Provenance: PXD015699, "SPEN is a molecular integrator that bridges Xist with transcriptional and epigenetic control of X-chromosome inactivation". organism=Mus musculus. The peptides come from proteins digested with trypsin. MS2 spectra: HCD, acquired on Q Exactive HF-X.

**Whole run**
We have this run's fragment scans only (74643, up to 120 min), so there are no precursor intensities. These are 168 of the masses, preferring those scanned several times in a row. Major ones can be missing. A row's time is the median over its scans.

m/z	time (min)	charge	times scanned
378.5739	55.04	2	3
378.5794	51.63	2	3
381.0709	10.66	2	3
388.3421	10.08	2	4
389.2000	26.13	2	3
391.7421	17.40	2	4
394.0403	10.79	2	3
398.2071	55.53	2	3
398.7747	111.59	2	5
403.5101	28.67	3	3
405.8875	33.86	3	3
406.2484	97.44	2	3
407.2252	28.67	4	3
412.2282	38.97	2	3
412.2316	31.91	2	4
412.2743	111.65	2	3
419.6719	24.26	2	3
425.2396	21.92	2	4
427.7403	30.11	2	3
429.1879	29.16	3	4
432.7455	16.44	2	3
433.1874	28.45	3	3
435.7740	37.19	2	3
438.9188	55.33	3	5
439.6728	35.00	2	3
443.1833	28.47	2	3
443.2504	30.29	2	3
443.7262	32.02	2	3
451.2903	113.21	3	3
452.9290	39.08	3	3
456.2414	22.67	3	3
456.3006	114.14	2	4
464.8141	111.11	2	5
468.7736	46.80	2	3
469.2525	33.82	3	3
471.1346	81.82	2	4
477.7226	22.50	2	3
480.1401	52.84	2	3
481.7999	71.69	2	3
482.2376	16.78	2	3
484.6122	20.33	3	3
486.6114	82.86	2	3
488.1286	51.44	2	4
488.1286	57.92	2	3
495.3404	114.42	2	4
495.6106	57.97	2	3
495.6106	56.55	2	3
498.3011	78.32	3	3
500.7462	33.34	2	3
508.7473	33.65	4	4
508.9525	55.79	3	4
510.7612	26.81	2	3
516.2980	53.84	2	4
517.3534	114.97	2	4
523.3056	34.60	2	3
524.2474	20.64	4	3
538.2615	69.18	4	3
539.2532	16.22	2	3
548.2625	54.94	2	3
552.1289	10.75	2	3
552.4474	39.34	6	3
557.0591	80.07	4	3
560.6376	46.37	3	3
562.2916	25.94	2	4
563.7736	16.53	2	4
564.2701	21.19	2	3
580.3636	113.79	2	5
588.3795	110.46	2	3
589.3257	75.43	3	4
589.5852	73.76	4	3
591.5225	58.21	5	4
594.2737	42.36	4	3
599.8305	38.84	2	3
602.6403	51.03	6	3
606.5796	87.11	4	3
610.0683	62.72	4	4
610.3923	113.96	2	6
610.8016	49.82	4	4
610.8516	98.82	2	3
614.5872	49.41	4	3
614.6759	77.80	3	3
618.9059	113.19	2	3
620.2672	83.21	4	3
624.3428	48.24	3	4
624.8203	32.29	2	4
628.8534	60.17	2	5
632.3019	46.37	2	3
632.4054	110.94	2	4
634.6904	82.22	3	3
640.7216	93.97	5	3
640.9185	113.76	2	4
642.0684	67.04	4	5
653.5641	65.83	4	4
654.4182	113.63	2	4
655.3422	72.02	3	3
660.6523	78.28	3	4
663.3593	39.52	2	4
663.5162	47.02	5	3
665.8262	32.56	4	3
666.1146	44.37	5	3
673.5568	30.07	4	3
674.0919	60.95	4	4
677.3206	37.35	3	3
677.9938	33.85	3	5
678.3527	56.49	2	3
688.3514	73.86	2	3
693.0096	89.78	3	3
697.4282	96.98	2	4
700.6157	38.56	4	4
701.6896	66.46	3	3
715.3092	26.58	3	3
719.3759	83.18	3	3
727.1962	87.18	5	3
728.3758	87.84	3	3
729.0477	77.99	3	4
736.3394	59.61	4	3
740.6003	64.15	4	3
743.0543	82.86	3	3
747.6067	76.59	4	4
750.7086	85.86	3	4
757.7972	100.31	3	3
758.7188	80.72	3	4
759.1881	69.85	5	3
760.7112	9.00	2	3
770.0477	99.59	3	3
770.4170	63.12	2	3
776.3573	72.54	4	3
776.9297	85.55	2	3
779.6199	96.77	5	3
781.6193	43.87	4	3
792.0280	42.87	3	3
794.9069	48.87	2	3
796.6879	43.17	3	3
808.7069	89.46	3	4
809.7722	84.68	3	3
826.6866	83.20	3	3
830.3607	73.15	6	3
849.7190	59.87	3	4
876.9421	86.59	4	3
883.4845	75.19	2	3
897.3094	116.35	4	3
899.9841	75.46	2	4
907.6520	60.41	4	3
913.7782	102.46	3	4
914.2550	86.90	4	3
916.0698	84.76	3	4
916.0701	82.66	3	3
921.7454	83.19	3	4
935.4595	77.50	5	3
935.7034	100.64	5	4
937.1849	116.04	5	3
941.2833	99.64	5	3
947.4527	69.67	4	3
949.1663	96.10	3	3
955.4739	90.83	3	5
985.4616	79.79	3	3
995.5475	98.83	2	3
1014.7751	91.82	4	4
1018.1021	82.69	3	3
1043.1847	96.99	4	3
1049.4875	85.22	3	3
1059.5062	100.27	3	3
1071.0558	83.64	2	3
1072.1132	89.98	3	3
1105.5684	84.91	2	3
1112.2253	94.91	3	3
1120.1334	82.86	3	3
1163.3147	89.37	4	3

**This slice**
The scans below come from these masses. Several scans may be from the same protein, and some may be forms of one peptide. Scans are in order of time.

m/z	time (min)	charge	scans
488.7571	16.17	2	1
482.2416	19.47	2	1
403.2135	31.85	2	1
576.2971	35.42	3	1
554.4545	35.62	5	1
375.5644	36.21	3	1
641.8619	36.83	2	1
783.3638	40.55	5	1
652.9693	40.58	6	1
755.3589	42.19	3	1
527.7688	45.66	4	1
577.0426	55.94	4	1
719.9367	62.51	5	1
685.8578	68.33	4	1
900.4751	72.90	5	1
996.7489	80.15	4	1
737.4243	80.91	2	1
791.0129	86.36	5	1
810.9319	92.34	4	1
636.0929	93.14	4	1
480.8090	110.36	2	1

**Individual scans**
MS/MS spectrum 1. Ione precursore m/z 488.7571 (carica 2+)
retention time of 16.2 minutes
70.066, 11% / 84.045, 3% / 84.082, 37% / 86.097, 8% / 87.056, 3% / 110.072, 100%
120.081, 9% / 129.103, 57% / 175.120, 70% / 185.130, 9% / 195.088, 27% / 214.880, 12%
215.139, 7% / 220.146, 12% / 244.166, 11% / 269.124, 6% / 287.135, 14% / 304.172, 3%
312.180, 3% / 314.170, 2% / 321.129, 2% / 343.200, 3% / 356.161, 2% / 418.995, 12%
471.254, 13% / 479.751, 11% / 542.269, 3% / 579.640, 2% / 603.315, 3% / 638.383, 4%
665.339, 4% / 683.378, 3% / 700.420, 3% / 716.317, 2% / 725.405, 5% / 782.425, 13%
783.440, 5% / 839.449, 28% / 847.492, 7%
Ions assigned:
y1 +R: 175.12
y2 +H: 312.18
y5 +LVN: 638.38
y6 +S: 725.41
y7 +G: 782.43
y8 +G: 839.45
b2 +HG: 195.09
b7: 665.34
b4-H2O: 321.13
parent-H2O^2: 479.75
imm L/I: 86.10
imm N: 87.06
imm H: 110.07
Best match: HGGSLVNHR [99%]
From: Zinc finger protein 646 (Zfp646, Q6NV66)

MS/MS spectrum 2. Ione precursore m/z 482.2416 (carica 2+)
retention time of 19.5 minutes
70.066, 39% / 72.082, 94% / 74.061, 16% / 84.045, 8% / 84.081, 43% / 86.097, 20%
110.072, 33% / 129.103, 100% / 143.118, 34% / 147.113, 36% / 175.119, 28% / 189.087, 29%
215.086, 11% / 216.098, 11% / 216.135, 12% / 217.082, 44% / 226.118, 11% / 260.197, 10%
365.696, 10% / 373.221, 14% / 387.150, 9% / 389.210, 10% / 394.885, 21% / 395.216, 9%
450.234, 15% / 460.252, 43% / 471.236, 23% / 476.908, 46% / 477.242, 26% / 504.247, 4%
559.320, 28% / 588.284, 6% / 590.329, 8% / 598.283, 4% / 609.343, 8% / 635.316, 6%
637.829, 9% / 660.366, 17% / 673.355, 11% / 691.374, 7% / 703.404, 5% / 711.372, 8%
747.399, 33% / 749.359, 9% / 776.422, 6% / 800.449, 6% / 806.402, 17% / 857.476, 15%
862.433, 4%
Ions assigned:
y1 +R: 175.12
y3 +PT: 373.22
y4 +S: 460.25
y5 +V: 559.32
y6 +T: 660.37
y7 +S: 747.40
y8 +D: 862.43
b2 +TD: 217.08
b4-H2O: 387.15
a1: 74.06
a2: 189.09
imm P: 70.07
imm V: 72.08
Best match: TDSTVSPTR [99%]
From: Zinc finger protein 646 (Zfp646, Q6NV66)

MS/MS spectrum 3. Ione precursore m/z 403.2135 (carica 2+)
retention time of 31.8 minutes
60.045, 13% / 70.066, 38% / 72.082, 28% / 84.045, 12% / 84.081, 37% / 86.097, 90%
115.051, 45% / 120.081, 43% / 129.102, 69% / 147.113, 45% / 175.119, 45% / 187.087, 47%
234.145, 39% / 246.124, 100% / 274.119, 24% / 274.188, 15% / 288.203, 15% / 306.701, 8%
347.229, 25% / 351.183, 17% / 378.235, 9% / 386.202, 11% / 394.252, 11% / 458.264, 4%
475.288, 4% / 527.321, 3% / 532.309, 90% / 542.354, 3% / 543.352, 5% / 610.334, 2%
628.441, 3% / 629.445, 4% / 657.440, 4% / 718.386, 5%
Ions assigned:
y1 +K: 147.11
y2 +S: 234.15
y3 +L: 347.23
y4 +Q: 475.29
y5 +G: 532.31
y6 +W: 718.39
b2 +SW: 274.12
y1-H2O: 129.10
y4-NH3: 458.26
y6-NH3^2: 351.18
a1: 60.05
a2: 246.12
GQLS internal: 386.20
imm Q-NH3: 84.05
imm K-NH3: 84.08
imm L/I: 86.10
Best match: SWGQLSK [99%]
From: Zinc finger protein 646 (Zfp646, Q6NV66)

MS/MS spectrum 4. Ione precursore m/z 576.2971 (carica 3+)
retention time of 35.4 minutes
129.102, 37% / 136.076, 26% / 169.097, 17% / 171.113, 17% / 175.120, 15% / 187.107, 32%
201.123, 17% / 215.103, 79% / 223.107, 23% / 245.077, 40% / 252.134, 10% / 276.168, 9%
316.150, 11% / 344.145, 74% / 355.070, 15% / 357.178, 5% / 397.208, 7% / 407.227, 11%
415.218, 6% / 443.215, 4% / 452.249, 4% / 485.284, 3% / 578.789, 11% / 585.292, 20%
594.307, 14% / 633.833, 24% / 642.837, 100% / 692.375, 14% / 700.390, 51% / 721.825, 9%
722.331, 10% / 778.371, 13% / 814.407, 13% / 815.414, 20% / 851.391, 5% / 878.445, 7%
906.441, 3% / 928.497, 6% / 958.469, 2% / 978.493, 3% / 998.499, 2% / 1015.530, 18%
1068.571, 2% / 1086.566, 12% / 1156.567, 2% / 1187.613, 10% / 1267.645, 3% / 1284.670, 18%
Ions assigned:
y3 +PYK: 407.23
y5 +HR: 700.39
y6 +D: 815.41
y7 +L: 928.50
y8 +S: 1015.53
y9 +A: 1086.57
y10 +T: 1187.61
y10^2: 594.31
y11 +P: 1284.67
y11^2: 642.84
y12^2 +V: 692.38
y14^2 +DE: 814.41
b2 +VD: 215.10
b3 +E: 344.15
b4 +V: 443.22
y1-H2O: 129.10
y8-NH3: 998.50
y11-NH3: 1267.65
y11-H2O^2: 633.83
a2: 187.11
a3: 316.15
a4: 415.22
SL internal: 201.12
DE internal: 245.08
PTAS internal: 357.18
imm Y: 136.08
Best match: VDEVPTASLDHRPYK [99%]
From: Zinc finger protein 646 (Zfp646, Q6NV66)

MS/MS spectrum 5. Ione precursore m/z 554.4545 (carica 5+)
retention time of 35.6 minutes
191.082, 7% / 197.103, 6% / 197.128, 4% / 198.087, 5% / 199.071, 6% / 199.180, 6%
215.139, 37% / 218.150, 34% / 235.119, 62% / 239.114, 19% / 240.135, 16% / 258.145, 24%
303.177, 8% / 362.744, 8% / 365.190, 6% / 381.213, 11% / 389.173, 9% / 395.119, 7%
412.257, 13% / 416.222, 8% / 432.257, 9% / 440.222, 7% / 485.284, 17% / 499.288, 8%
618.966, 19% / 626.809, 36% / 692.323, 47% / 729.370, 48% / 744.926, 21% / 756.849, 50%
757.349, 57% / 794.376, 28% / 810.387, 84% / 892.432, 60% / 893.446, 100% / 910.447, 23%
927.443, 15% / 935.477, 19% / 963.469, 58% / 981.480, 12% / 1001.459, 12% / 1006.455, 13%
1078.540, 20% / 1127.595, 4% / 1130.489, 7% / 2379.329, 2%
Ions assigned:
y2 +QR: 303.18
y8: 981.48
y9 +P: 1078.54
y14^2: 810.39
y16^2 +PH: 927.44
y8-H2O: 963.47
Best match: QDGEEADGIPHPYGSHPENLANHQR [60%]
From: Zinc finger protein 646 (Zfp646, Q6NV66), if the peptide is right

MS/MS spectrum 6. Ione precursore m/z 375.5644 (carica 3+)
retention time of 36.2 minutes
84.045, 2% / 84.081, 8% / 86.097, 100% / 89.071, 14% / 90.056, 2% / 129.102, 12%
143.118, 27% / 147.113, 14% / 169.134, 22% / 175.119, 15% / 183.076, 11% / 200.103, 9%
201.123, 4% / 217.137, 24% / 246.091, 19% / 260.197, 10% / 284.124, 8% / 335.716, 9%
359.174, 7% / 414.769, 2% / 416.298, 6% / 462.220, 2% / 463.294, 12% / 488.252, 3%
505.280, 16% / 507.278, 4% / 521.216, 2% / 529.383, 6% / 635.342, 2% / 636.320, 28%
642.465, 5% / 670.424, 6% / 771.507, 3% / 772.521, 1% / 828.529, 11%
Ions assigned:
y1 +R: 175.12
y3 +LK: 416.30
y4 +I: 529.38
y5 +L: 642.47
y6 +E: 771.51
y7 +G: 828.53
y7^2: 414.77
y8^2 +P: 463.29
b2 +AQ: 200.10
b2-NH3: 183.08
PGE internal: 284.12
imm E-H2O: 84.05
imm K-NH3: 84.08
imm L/I: 86.10
Best match: AQPGELILKR [99%]
From: N-myc proto-oncogene protein (Mycn, P03966)

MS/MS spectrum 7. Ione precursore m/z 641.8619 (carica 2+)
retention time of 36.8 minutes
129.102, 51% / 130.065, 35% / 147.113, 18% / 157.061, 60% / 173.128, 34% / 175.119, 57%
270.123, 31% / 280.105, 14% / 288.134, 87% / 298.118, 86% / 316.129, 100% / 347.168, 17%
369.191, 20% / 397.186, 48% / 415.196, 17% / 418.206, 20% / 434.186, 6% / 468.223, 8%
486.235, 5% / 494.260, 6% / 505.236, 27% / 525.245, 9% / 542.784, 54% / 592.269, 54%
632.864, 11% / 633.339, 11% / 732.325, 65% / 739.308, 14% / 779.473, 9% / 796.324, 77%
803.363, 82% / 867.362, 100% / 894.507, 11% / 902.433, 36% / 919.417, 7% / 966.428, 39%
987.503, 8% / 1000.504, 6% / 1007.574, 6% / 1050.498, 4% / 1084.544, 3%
Ions assigned: none
Best match: unidentified

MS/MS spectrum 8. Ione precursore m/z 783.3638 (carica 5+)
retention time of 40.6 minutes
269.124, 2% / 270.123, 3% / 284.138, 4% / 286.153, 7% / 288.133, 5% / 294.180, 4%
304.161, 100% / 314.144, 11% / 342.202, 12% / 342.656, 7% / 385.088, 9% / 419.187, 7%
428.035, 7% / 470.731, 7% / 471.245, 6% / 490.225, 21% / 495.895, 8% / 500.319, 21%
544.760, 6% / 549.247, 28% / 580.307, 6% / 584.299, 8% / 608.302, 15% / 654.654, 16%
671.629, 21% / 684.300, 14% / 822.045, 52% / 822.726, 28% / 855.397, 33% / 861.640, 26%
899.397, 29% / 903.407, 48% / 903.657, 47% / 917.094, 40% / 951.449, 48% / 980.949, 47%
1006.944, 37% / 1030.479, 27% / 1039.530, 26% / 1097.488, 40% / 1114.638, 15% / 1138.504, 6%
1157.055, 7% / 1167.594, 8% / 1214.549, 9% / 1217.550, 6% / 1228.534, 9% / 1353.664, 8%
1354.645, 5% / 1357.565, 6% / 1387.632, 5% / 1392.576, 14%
Ions assigned:
y2 +ER: 304.16
y3 +D: 419.19
y4 +A: 490.23
y5^2 +H: 314.14
y6 +G: 684.30
y6^2: 342.66
y8 +TN: 899.40
y10 +PT: 1097.49
y10^2: 549.25
y11 +M: 1228.53
y12 +E: 1357.57
y13^3 +K: 495.90
y17^2: 1006.94
y17^3: 671.63
b3 +DLL: 342.20
b4 +E: 471.25
b5 +H: 608.30
b8 +QQS: 951.45
b9^2 +H: 544.76
b10 +E: 1217.55
b19^2: 1157.06
b20^2 +D: 1214.55
y2-H2O: 286.15
a5: 580.31
PW internal: 284.14
Best match: DLLEHQQSHEGLKQEQPWEDKEMPTTNGHADER [99%]
From: Zinc finger protein 646 (Zfp646, Q6NV66)

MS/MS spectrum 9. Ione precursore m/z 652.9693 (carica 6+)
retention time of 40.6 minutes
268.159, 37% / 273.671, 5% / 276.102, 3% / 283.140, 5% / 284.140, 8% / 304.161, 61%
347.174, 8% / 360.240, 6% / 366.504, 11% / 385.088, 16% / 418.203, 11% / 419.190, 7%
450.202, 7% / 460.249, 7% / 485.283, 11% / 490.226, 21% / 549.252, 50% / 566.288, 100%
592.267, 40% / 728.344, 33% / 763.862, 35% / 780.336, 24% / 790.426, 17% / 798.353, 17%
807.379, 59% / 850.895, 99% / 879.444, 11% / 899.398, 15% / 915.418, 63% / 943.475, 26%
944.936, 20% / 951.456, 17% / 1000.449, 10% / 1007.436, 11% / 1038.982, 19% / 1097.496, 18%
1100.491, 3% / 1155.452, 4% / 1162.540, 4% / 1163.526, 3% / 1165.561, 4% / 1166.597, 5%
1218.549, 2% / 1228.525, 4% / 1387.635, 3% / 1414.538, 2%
Same neutral mass as scan 8, at another charge and at about the same time. Recurring here: scan 8's b8, y2, y3, y4, y8, y10, y10^2 and y11.
Ions assigned:
y2 +ER: 304.16
y3 +D: 419.19
y4 +A: 490.23
y7 +NGH: 798.35
y8 +T: 899.40
y8^2: 450.20
y9 +T: 1000.45
y10 +P: 1097.50
y10^2: 549.25
y10^3: 366.50
y11 +M: 1228.53
b8: 951.46
y7-H2O: 780.34
Best match: DLLEHQQSHEGLKQEQPWEDKEMPTTNGHADER [90%]
From: Zinc finger protein 646 (Zfp646, Q6NV66)

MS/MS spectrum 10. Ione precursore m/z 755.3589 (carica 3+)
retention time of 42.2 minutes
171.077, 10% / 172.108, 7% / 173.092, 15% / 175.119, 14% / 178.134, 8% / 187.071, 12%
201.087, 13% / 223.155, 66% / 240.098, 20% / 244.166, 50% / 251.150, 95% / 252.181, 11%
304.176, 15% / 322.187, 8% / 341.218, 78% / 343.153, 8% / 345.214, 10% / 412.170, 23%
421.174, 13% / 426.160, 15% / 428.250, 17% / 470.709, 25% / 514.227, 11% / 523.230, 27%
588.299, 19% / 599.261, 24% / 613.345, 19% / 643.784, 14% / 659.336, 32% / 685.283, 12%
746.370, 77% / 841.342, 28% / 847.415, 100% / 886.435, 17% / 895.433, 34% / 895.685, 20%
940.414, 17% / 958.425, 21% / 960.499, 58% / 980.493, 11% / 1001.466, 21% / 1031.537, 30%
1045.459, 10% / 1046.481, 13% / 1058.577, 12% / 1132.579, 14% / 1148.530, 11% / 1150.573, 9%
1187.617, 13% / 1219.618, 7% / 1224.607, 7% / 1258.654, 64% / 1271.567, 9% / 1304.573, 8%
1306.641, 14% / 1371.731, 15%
Ions assigned:
y2 +PK: 244.17
y3 +T: 345.21
y5 +EN: 588.30
y6 +A: 659.34
y7 +S: 746.37
y8 +T: 847.42
y9 +L: 960.50
y10 +A: 1031.54
y11 +T: 1132.58
y12 +S: 1219.62
y13 +S: 1306.64
b11: 958.43
b12 +S: 1045.46
b15 +STA: 1304.57
b3-NH3: 240.10
b5-NH3: 426.16
b10-H2O: 841.34
b11-H2O: 940.41
TA internal: 173.09
GE internal: 187.07
AE internal: 201.09
Best match: QGAGEGGQSSVSSTALTSAENTPK [99%]
From: Zinc finger protein 646 (Zfp646, Q6NV66)
Further peaks fit a co-eluting peptide: HLAESESLLTSPPK [z=2] - b2 251.15, b3 322.19, y3 341.22, y4 428.25, y10 1058.58, y11 1187.62, y12 1258.65, y13 1371.73

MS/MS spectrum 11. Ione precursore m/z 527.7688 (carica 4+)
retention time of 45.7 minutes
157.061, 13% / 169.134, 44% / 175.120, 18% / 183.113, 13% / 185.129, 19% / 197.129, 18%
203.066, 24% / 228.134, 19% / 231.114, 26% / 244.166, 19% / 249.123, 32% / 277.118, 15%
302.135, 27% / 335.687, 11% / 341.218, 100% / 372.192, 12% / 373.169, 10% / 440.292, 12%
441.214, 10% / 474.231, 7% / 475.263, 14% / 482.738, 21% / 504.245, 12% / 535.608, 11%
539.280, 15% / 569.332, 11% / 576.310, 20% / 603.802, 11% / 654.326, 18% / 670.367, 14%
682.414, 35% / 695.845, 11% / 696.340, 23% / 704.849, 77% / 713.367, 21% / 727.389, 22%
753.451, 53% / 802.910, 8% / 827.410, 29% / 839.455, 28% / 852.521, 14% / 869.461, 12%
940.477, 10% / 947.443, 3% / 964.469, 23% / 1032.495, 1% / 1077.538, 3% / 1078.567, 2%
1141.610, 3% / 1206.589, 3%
Ions assigned:
y1 +R: 175.12
y4 +TAQ: 475.26
y5 +T: 576.31
y6 +H: 713.37
y7 +N: 827.41
y8 +H: 964.47
y8^2: 482.74
y9^2 +I: 539.28
y10 +E: 1206.59
y10^2: 603.80
y11^2 +T: 654.33
y12^2 +T: 704.85
y14^2 +PV: 802.91
y14^3: 535.61
b2 +EF: 277.12
b4 +LN: 504.25
y6-NH3: 696.34
y8-NH3: 947.44
y12-H2O^2: 695.85
b3-H2O: 372.19
a2: 249.12
PV-CO internal: 169.13
PV internal: 197.13
LN internal: 228.13
Best match: EFLNPVTTEIHNHTTAQR [99%]
From: Zinc finger protein 646 (Zfp646, Q6NV66)
Further peaks fit a co-eluting peptide: SDVALEVPPK [z=2] - b2 203.07, y2 244.17, b3 302.14, y3 341.22, b4 373.17, y5 569.33, y6 682.41, y7 753.45, y8 852.52

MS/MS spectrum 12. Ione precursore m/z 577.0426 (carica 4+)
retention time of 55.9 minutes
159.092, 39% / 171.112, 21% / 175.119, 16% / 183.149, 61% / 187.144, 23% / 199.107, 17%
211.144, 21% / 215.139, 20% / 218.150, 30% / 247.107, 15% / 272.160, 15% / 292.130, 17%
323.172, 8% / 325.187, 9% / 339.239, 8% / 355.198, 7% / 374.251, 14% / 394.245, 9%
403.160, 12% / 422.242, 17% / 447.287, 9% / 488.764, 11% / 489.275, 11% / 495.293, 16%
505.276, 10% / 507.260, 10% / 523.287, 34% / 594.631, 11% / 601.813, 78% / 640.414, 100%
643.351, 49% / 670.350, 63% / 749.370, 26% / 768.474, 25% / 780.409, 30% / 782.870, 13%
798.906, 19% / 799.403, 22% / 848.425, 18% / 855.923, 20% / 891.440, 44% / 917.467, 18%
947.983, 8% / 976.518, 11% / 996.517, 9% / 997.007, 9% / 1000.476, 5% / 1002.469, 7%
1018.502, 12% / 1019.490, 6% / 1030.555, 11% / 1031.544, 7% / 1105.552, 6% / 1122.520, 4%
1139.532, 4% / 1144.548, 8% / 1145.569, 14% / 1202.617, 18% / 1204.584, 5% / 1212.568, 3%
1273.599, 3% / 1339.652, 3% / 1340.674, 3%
Ions assigned:
y1 +R: 175.12
y3 +KA: 374.25
y4 +D: 489.28
y7 +DLM: 848.43
y8 +K: 976.52
y8^2: 488.76
y9 +E: 1105.55
y10 +P: 1202.62
y10^2: 601.81
Best match: FGAQQDTIEIPEKDLMDKAR [90%]
From: DNA replication licensing factor MCM2 (Mcm2, P97310)

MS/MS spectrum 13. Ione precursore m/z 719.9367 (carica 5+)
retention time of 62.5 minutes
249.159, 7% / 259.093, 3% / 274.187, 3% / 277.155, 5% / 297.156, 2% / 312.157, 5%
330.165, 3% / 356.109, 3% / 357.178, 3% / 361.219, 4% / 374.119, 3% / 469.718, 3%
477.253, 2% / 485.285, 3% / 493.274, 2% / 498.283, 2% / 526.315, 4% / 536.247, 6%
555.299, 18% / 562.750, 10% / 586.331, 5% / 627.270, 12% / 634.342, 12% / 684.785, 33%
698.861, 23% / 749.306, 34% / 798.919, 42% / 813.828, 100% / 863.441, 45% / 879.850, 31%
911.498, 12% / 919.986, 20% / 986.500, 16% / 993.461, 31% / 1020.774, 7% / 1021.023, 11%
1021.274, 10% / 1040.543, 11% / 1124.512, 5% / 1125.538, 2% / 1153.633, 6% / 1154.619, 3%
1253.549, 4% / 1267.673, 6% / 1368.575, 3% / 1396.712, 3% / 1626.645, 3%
Ions assigned:
y2 +VR: 274.19
y3 +S: 361.22
y4 +H: 498.28
y5 +G: 555.30
y8 +DLK: 911.50
y9 +E: 1040.54
y10 +L: 1153.63
y11 +N: 1267.67
y11^2: 634.34
y12 +E: 1396.71
y12^2: 698.86
y14^2 +SI: 798.92
y15^2 +E: 863.44
y16^2 +I: 919.99
b8^2: 469.72
b10^2 +GE: 562.75
b11 +E: 1253.55
b11^2: 627.27
b12 +D: 1368.58
b12^2: 684.79
b13^2 +E: 749.31
b14 +E: 1626.65
b14^2: 813.83
EE internal: 259.09
IES-H2O internal: 312.16
IES internal: 330.17
EED-H2O internal: 356.11
IEN internal: 357.18
EED internal: 374.12
Best match: HVERATEDGEEDEEMIESIENLEDLKGHSVR [99%]
From: DNA replication licensing factor MCM2 (Mcm2, P97310)

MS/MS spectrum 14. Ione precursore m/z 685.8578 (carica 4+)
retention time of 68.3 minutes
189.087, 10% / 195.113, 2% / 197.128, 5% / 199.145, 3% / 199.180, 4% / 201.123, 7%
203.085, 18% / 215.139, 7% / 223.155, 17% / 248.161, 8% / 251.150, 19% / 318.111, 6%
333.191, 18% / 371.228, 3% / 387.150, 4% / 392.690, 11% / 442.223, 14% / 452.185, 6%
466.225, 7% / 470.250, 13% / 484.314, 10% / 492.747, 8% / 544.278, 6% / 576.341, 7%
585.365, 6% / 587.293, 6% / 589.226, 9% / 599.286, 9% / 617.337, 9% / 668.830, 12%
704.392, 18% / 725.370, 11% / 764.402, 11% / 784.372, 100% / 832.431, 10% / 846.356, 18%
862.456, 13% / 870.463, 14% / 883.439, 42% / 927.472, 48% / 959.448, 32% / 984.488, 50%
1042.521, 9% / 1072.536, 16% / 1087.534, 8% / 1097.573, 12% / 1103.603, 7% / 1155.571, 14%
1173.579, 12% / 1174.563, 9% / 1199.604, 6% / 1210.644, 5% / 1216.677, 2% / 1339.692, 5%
Ions assigned:
y2 +TK: 248.16
y6: 576.34
y8 +GA: 704.39
y10 +SA: 862.46
y12 +IQ: 1103.60
y13 +L: 1216.68
b2 +ST: 189.09
b6: 587.29
y4-NH3^2: 201.12
Best match: STLDVADRTELADHLIQSAGAASAVTK [90%]
From: Interferon-inducible protein AIM2 (Aim2, Q91VJ1)
Further peaks fit a co-eluting peptide: AMDDGVKELLTVGQEHWK [z=3] - b2 203.09, b3 318.11, y2 333.19, y3 470.25, b6 589.23, y6 784.37, y7 883.44, b9 959.45, y8 984.49, b10 1072.54, y9 1097.57, b11 1173.58, y11 1339.69

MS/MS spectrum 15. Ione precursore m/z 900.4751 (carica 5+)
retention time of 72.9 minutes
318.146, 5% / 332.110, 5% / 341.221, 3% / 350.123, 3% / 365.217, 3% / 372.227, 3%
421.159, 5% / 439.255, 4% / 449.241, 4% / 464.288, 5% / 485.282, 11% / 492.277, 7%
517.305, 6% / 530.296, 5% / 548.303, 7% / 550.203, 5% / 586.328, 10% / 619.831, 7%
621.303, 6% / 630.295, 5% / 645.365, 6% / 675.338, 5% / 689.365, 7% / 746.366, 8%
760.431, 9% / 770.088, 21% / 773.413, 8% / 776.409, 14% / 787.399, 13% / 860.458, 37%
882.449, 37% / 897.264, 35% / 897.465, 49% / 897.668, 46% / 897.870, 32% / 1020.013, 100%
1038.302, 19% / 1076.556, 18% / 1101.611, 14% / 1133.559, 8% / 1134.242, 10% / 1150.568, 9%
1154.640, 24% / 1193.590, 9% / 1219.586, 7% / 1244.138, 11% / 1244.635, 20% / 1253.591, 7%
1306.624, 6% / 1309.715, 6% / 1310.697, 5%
Ions assigned:
y4: 517.31
y5 +Q: 645.37
y6 +Q: 773.41
y7 +S: 860.46
y9 +QI: 1101.61
y10^2 +H: 619.83
b3 +MSM: 350.12
b4 +A: 421.16
b5 +E: 550.20
b21^2: 1133.56
b3-H2O: 332.11
Best match: MSMAEVASHGKPLLSAEREQLRLELQQLNHQISQQTQLR [90%]
From: Roquin-1 (Rc3h1, Q4VGL6)

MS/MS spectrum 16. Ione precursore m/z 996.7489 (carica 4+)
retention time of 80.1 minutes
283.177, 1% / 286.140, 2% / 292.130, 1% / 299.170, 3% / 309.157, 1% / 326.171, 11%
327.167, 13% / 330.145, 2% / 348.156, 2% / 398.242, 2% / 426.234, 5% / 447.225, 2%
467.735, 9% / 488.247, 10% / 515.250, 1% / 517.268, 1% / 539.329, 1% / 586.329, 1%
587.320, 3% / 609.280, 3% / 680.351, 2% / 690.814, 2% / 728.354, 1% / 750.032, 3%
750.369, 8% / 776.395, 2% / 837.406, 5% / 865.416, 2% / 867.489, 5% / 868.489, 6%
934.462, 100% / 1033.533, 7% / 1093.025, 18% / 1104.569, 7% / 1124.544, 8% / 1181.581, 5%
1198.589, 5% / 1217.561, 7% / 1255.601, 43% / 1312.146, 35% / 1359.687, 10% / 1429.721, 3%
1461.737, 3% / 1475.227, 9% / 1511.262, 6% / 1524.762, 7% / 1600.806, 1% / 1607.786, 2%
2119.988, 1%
Ions assigned:
y4: 488.25
y5 +V: 587.32
y7 +SY: 837.41
y8 +P: 934.46
y8^2: 467.74
y9 +V: 1033.53
y9^2: 517.27
y10 +A: 1104.57
y13 +PSA: 1359.69
y13^2: 680.35
b18^2: 1093.03
b21^2 +PID: 1255.60
b22^2 +I: 1312.15
b26^2: 1475.23
b27^2 +V: 1524.76
b29-H2O^2: 1607.79
PID internal: 326.17
PSAA internal: 327.17
PSY-H2O internal: 330.15
PSY internal: 348.16
PSAAV internal: 426.23
VPSY internal: 447.23
Best match: VYPAQSYTREEMFRESPIPIDIPSAAVPSYVPESR selected as M+2 [90%]
From: Roquin-1 (Rc3h1, Q4VGL6)

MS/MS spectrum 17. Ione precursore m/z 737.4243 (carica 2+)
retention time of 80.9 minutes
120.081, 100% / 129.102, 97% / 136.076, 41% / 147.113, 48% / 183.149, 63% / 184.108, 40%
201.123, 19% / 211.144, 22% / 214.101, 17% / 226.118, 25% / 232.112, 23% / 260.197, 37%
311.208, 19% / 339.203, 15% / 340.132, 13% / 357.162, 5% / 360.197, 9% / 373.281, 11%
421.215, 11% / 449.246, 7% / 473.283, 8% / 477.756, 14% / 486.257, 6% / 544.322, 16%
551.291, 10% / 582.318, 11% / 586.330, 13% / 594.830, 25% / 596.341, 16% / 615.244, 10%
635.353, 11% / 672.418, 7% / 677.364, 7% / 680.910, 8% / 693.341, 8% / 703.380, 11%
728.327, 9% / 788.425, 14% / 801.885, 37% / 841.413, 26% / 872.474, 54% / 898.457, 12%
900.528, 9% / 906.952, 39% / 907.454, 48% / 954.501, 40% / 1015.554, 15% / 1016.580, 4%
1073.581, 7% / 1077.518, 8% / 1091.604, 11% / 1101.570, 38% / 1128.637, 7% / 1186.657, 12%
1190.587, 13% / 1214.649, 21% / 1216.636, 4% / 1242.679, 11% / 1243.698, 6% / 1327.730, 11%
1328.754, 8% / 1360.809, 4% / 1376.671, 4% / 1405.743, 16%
Ions assigned:
y1 +K: 147.11
y2 +L: 260.20
y3 +I: 373.28
b5: 615.24
b6 +L: 728.33
b7 +L: 841.41
b7^2: 421.22
b8 +L: 954.50
b8^2: 477.76
b9 +F: 1101.57
b9^2: 551.29
b10 +I: 1214.65
b11 +L: 1327.73
y1-H2O: 129.10
a9: 1073.58
a10: 1186.66
imm F: 120.08
Best match: RDNNDLLLFILK [99%]
From: DNA replication licensing factor MCM2 (Mcm2, P97310)
Further peaks fit a co-eluting peptide: QMPLPAGIYNLDDLKALGQR [z=3] - y3 360.20, y4 473.28, y5 544.32, y6 672.42, y8 900.53, y9 1015.55, y10 1128.64, y11 1242.68, y12 1405.74

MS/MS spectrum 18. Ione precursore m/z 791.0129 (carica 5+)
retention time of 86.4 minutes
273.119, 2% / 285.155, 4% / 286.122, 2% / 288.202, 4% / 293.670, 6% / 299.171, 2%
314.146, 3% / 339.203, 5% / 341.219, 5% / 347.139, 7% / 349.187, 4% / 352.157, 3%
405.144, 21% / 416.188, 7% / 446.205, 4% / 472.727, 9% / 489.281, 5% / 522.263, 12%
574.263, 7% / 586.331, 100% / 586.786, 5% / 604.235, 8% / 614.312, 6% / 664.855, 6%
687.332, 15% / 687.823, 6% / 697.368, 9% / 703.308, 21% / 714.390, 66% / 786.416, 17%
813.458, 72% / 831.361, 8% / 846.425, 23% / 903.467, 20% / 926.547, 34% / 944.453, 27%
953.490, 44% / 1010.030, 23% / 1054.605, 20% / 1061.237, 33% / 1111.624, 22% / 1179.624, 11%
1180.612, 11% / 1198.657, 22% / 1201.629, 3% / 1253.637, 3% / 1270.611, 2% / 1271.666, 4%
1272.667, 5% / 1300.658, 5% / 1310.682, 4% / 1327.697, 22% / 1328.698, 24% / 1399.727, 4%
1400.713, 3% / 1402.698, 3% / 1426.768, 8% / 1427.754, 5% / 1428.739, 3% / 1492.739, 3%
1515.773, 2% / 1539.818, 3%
Ions assigned:
y2 +LR: 288.20
y10: 1328.70
y10^2: 664.86
y15^2: 953.49
y16^2 +L: 1010.03
y19^3 +PQL: 786.42
b3 +AVN: 285.16
b12: 1270.61
b16^2: 846.43
y10-H2O: 1310.68
Best match: AVNGAENDPFVRPNLPQLLTLAEYHEQEEIFKLR [60%]
From: Serine/threonine-protein kinase tousled-like 1 (Tlk1, Q8C0V0), if the peptide is right

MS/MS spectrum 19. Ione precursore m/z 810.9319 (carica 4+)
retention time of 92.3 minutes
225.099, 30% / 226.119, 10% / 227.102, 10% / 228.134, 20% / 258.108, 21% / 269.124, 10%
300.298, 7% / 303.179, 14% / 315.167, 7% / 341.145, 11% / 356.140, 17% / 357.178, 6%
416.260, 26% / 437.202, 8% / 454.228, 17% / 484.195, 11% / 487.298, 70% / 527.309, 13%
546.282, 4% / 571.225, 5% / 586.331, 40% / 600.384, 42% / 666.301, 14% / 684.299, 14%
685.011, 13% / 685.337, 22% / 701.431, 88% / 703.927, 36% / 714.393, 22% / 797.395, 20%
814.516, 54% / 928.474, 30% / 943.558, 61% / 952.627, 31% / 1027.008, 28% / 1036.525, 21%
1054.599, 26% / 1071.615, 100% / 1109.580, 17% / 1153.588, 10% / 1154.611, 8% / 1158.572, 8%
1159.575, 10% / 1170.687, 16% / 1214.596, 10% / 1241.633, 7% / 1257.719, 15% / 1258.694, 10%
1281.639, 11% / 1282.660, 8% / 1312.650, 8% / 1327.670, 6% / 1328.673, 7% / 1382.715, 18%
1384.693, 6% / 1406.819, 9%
Ions assigned:
y2 +QR: 303.18
y3 +L: 416.26
y4 +A: 487.30
y5 +I: 600.38
y6 +T: 701.43
y7 +L: 814.52
y8 +E: 943.56
y9 +Q: 1071.62
y10 +V: 1170.69
y11 +S: 1257.72
b2 +SH: 225.10
b3 +M: 356.14
b4 +Q: 484.20
b5 +S: 571.23
b7 +II: 797.40
b10 +DKL: 1153.59
b12 +QT: 1382.72
b17^2: 928.47
y9-NH3: 1054.60
y9-H2O^2: 527.31
b6-H2O: 666.30
b19-H2O^2: 1027.01
b24-NH3^2: 1312.65
VQ internal: 228.13
QE internal: 258.11
QSV internal: 315.17
VQE internal: 357.18
Best match: SHMQSIIDKLQTPASFAQSVQELTIALQR [99%]
From: Roquin-1 (Rc3h1, Q4VGL6)

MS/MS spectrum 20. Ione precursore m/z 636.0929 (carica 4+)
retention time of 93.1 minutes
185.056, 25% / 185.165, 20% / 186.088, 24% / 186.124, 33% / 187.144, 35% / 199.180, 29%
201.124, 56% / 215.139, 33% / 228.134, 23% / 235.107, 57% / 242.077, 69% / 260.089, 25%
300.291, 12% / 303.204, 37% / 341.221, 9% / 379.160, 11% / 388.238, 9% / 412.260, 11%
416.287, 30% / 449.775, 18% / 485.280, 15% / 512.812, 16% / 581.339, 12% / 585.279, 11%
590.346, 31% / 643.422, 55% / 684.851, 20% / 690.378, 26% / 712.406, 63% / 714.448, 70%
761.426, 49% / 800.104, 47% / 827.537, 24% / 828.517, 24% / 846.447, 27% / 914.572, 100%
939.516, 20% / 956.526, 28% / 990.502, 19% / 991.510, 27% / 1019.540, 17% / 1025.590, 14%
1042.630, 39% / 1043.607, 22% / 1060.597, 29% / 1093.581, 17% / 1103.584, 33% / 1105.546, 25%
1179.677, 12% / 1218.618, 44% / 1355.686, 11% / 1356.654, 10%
Ions assigned:
y3 +GVK: 303.20
y4 +I: 416.29
y7 +GGI: 643.42
y8 +A: 714.45
y9 +L: 827.54
y10 +S: 914.57
y11 +Q: 1042.63
y12 +H: 1179.68
y12^2: 590.35
y20^3: 712.41
y21^3 +F: 761.43
b3 +GSD: 260.09
y11-NH3: 1025.59
y11-H2O^2: 512.81
y12-H2O^2: 581.34
b3-H2O: 242.08
AGG internal: 186.09
SL internal: 201.12
GGI internal: 228.13
GGII internal: 341.22
Best match: GSDFDCELRLLIHQSLAGGIIGVK [90%]
From: Heterogeneous nuclear ribonucleoprotein K (Hnrnpk, P61979)

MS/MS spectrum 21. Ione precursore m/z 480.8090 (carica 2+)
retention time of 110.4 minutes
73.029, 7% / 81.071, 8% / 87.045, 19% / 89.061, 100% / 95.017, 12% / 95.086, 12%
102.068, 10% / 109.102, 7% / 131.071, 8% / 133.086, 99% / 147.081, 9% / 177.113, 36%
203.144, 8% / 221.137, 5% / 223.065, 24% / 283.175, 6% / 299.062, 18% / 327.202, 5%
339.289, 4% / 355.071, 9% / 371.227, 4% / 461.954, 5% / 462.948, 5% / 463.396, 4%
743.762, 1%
Ions assigned: none
Best match: unknown

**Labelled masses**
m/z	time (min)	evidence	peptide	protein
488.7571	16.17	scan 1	HGGSLVNHR	Zfp646
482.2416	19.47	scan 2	TDSTVSPTR	Zfp646
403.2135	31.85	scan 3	SWGQLSK	Zfp646
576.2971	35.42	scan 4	VDEVPTASLDHRPYK	Zfp646
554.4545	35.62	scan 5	QDGEEADGIPHPYGSHPENLANHQR (uncertain)	Zfp646, if the peptide is right
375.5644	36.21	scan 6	AQPGELILKR	Mycn
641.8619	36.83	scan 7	unassigned	-
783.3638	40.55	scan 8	DLLEHQQSHEGLKQEQPWEDKEMPTTNGHADER	Zfp646
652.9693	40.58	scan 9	DLLEHQQSHEGLKQEQPWEDKEMPTTNGHADER	Zfp646
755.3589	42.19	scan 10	QGAGEGGQSSVSSTALTSAENTPK	Zfp646
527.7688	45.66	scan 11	EFLNPVTTEIHNHTTAQR	Zfp646
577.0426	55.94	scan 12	FGAQQDTIEIPEKDLMDKAR	Mcm2
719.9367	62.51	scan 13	HVERATEDGEEDEEMIESIENLEDLKGHSVR	Mcm2
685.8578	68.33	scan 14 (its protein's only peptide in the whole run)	STLDVADRTELADHLIQSAGAASAVTK	Aim2 (rests on one peptide)
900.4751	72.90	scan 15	MSMAEVASHGKPLLSAEREQLRLELQQLNHQISQQTQLR	Rc3h1
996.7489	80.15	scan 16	VYPAQSYTREEMFRESPIPIDIPSAAVPSYVPESR selected as M+2	Rc3h1
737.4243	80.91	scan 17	RDNNDLLLFILK	Mcm2
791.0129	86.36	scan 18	AVNGAENDPFVRPNLPQLLTLAEYHEQEEIFKLR (uncertain)	Tlk1, if the peptide is right
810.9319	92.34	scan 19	SHMQSIIDKLQTPASFAQSVQELTIALQR	Rc3h1
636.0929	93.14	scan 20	GSDFDCELRLLIHQSLAGGIIGVK	Hnrnpk
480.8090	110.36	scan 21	unassigned	-

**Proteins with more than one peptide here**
- Scans 1, 2, 3, 4, 8, 9, 10 and 11: 7 peptides of Zinc finger protein 646 (Zfp646, Q6NV66). These scans cover residues 300-339, 420-458, 596-604, 1046-1054 and 1532-1549 of its 1788 residues. Scan 5 may belong here too.
- Scans 12, 13 and 17: 3 peptides of DNA replication licensing factor MCM2 (Mcm2, P97310). These scans cover residues 153-183, 826-837 and 851-870 of its 904 residues.
- Scans 15, 16 and 19: 3 peptides of Roquin-1 (Rc3h1, Q4VGL6). These scans cover residues 315-343, 674-708 and 944-982 of its 1130 residues.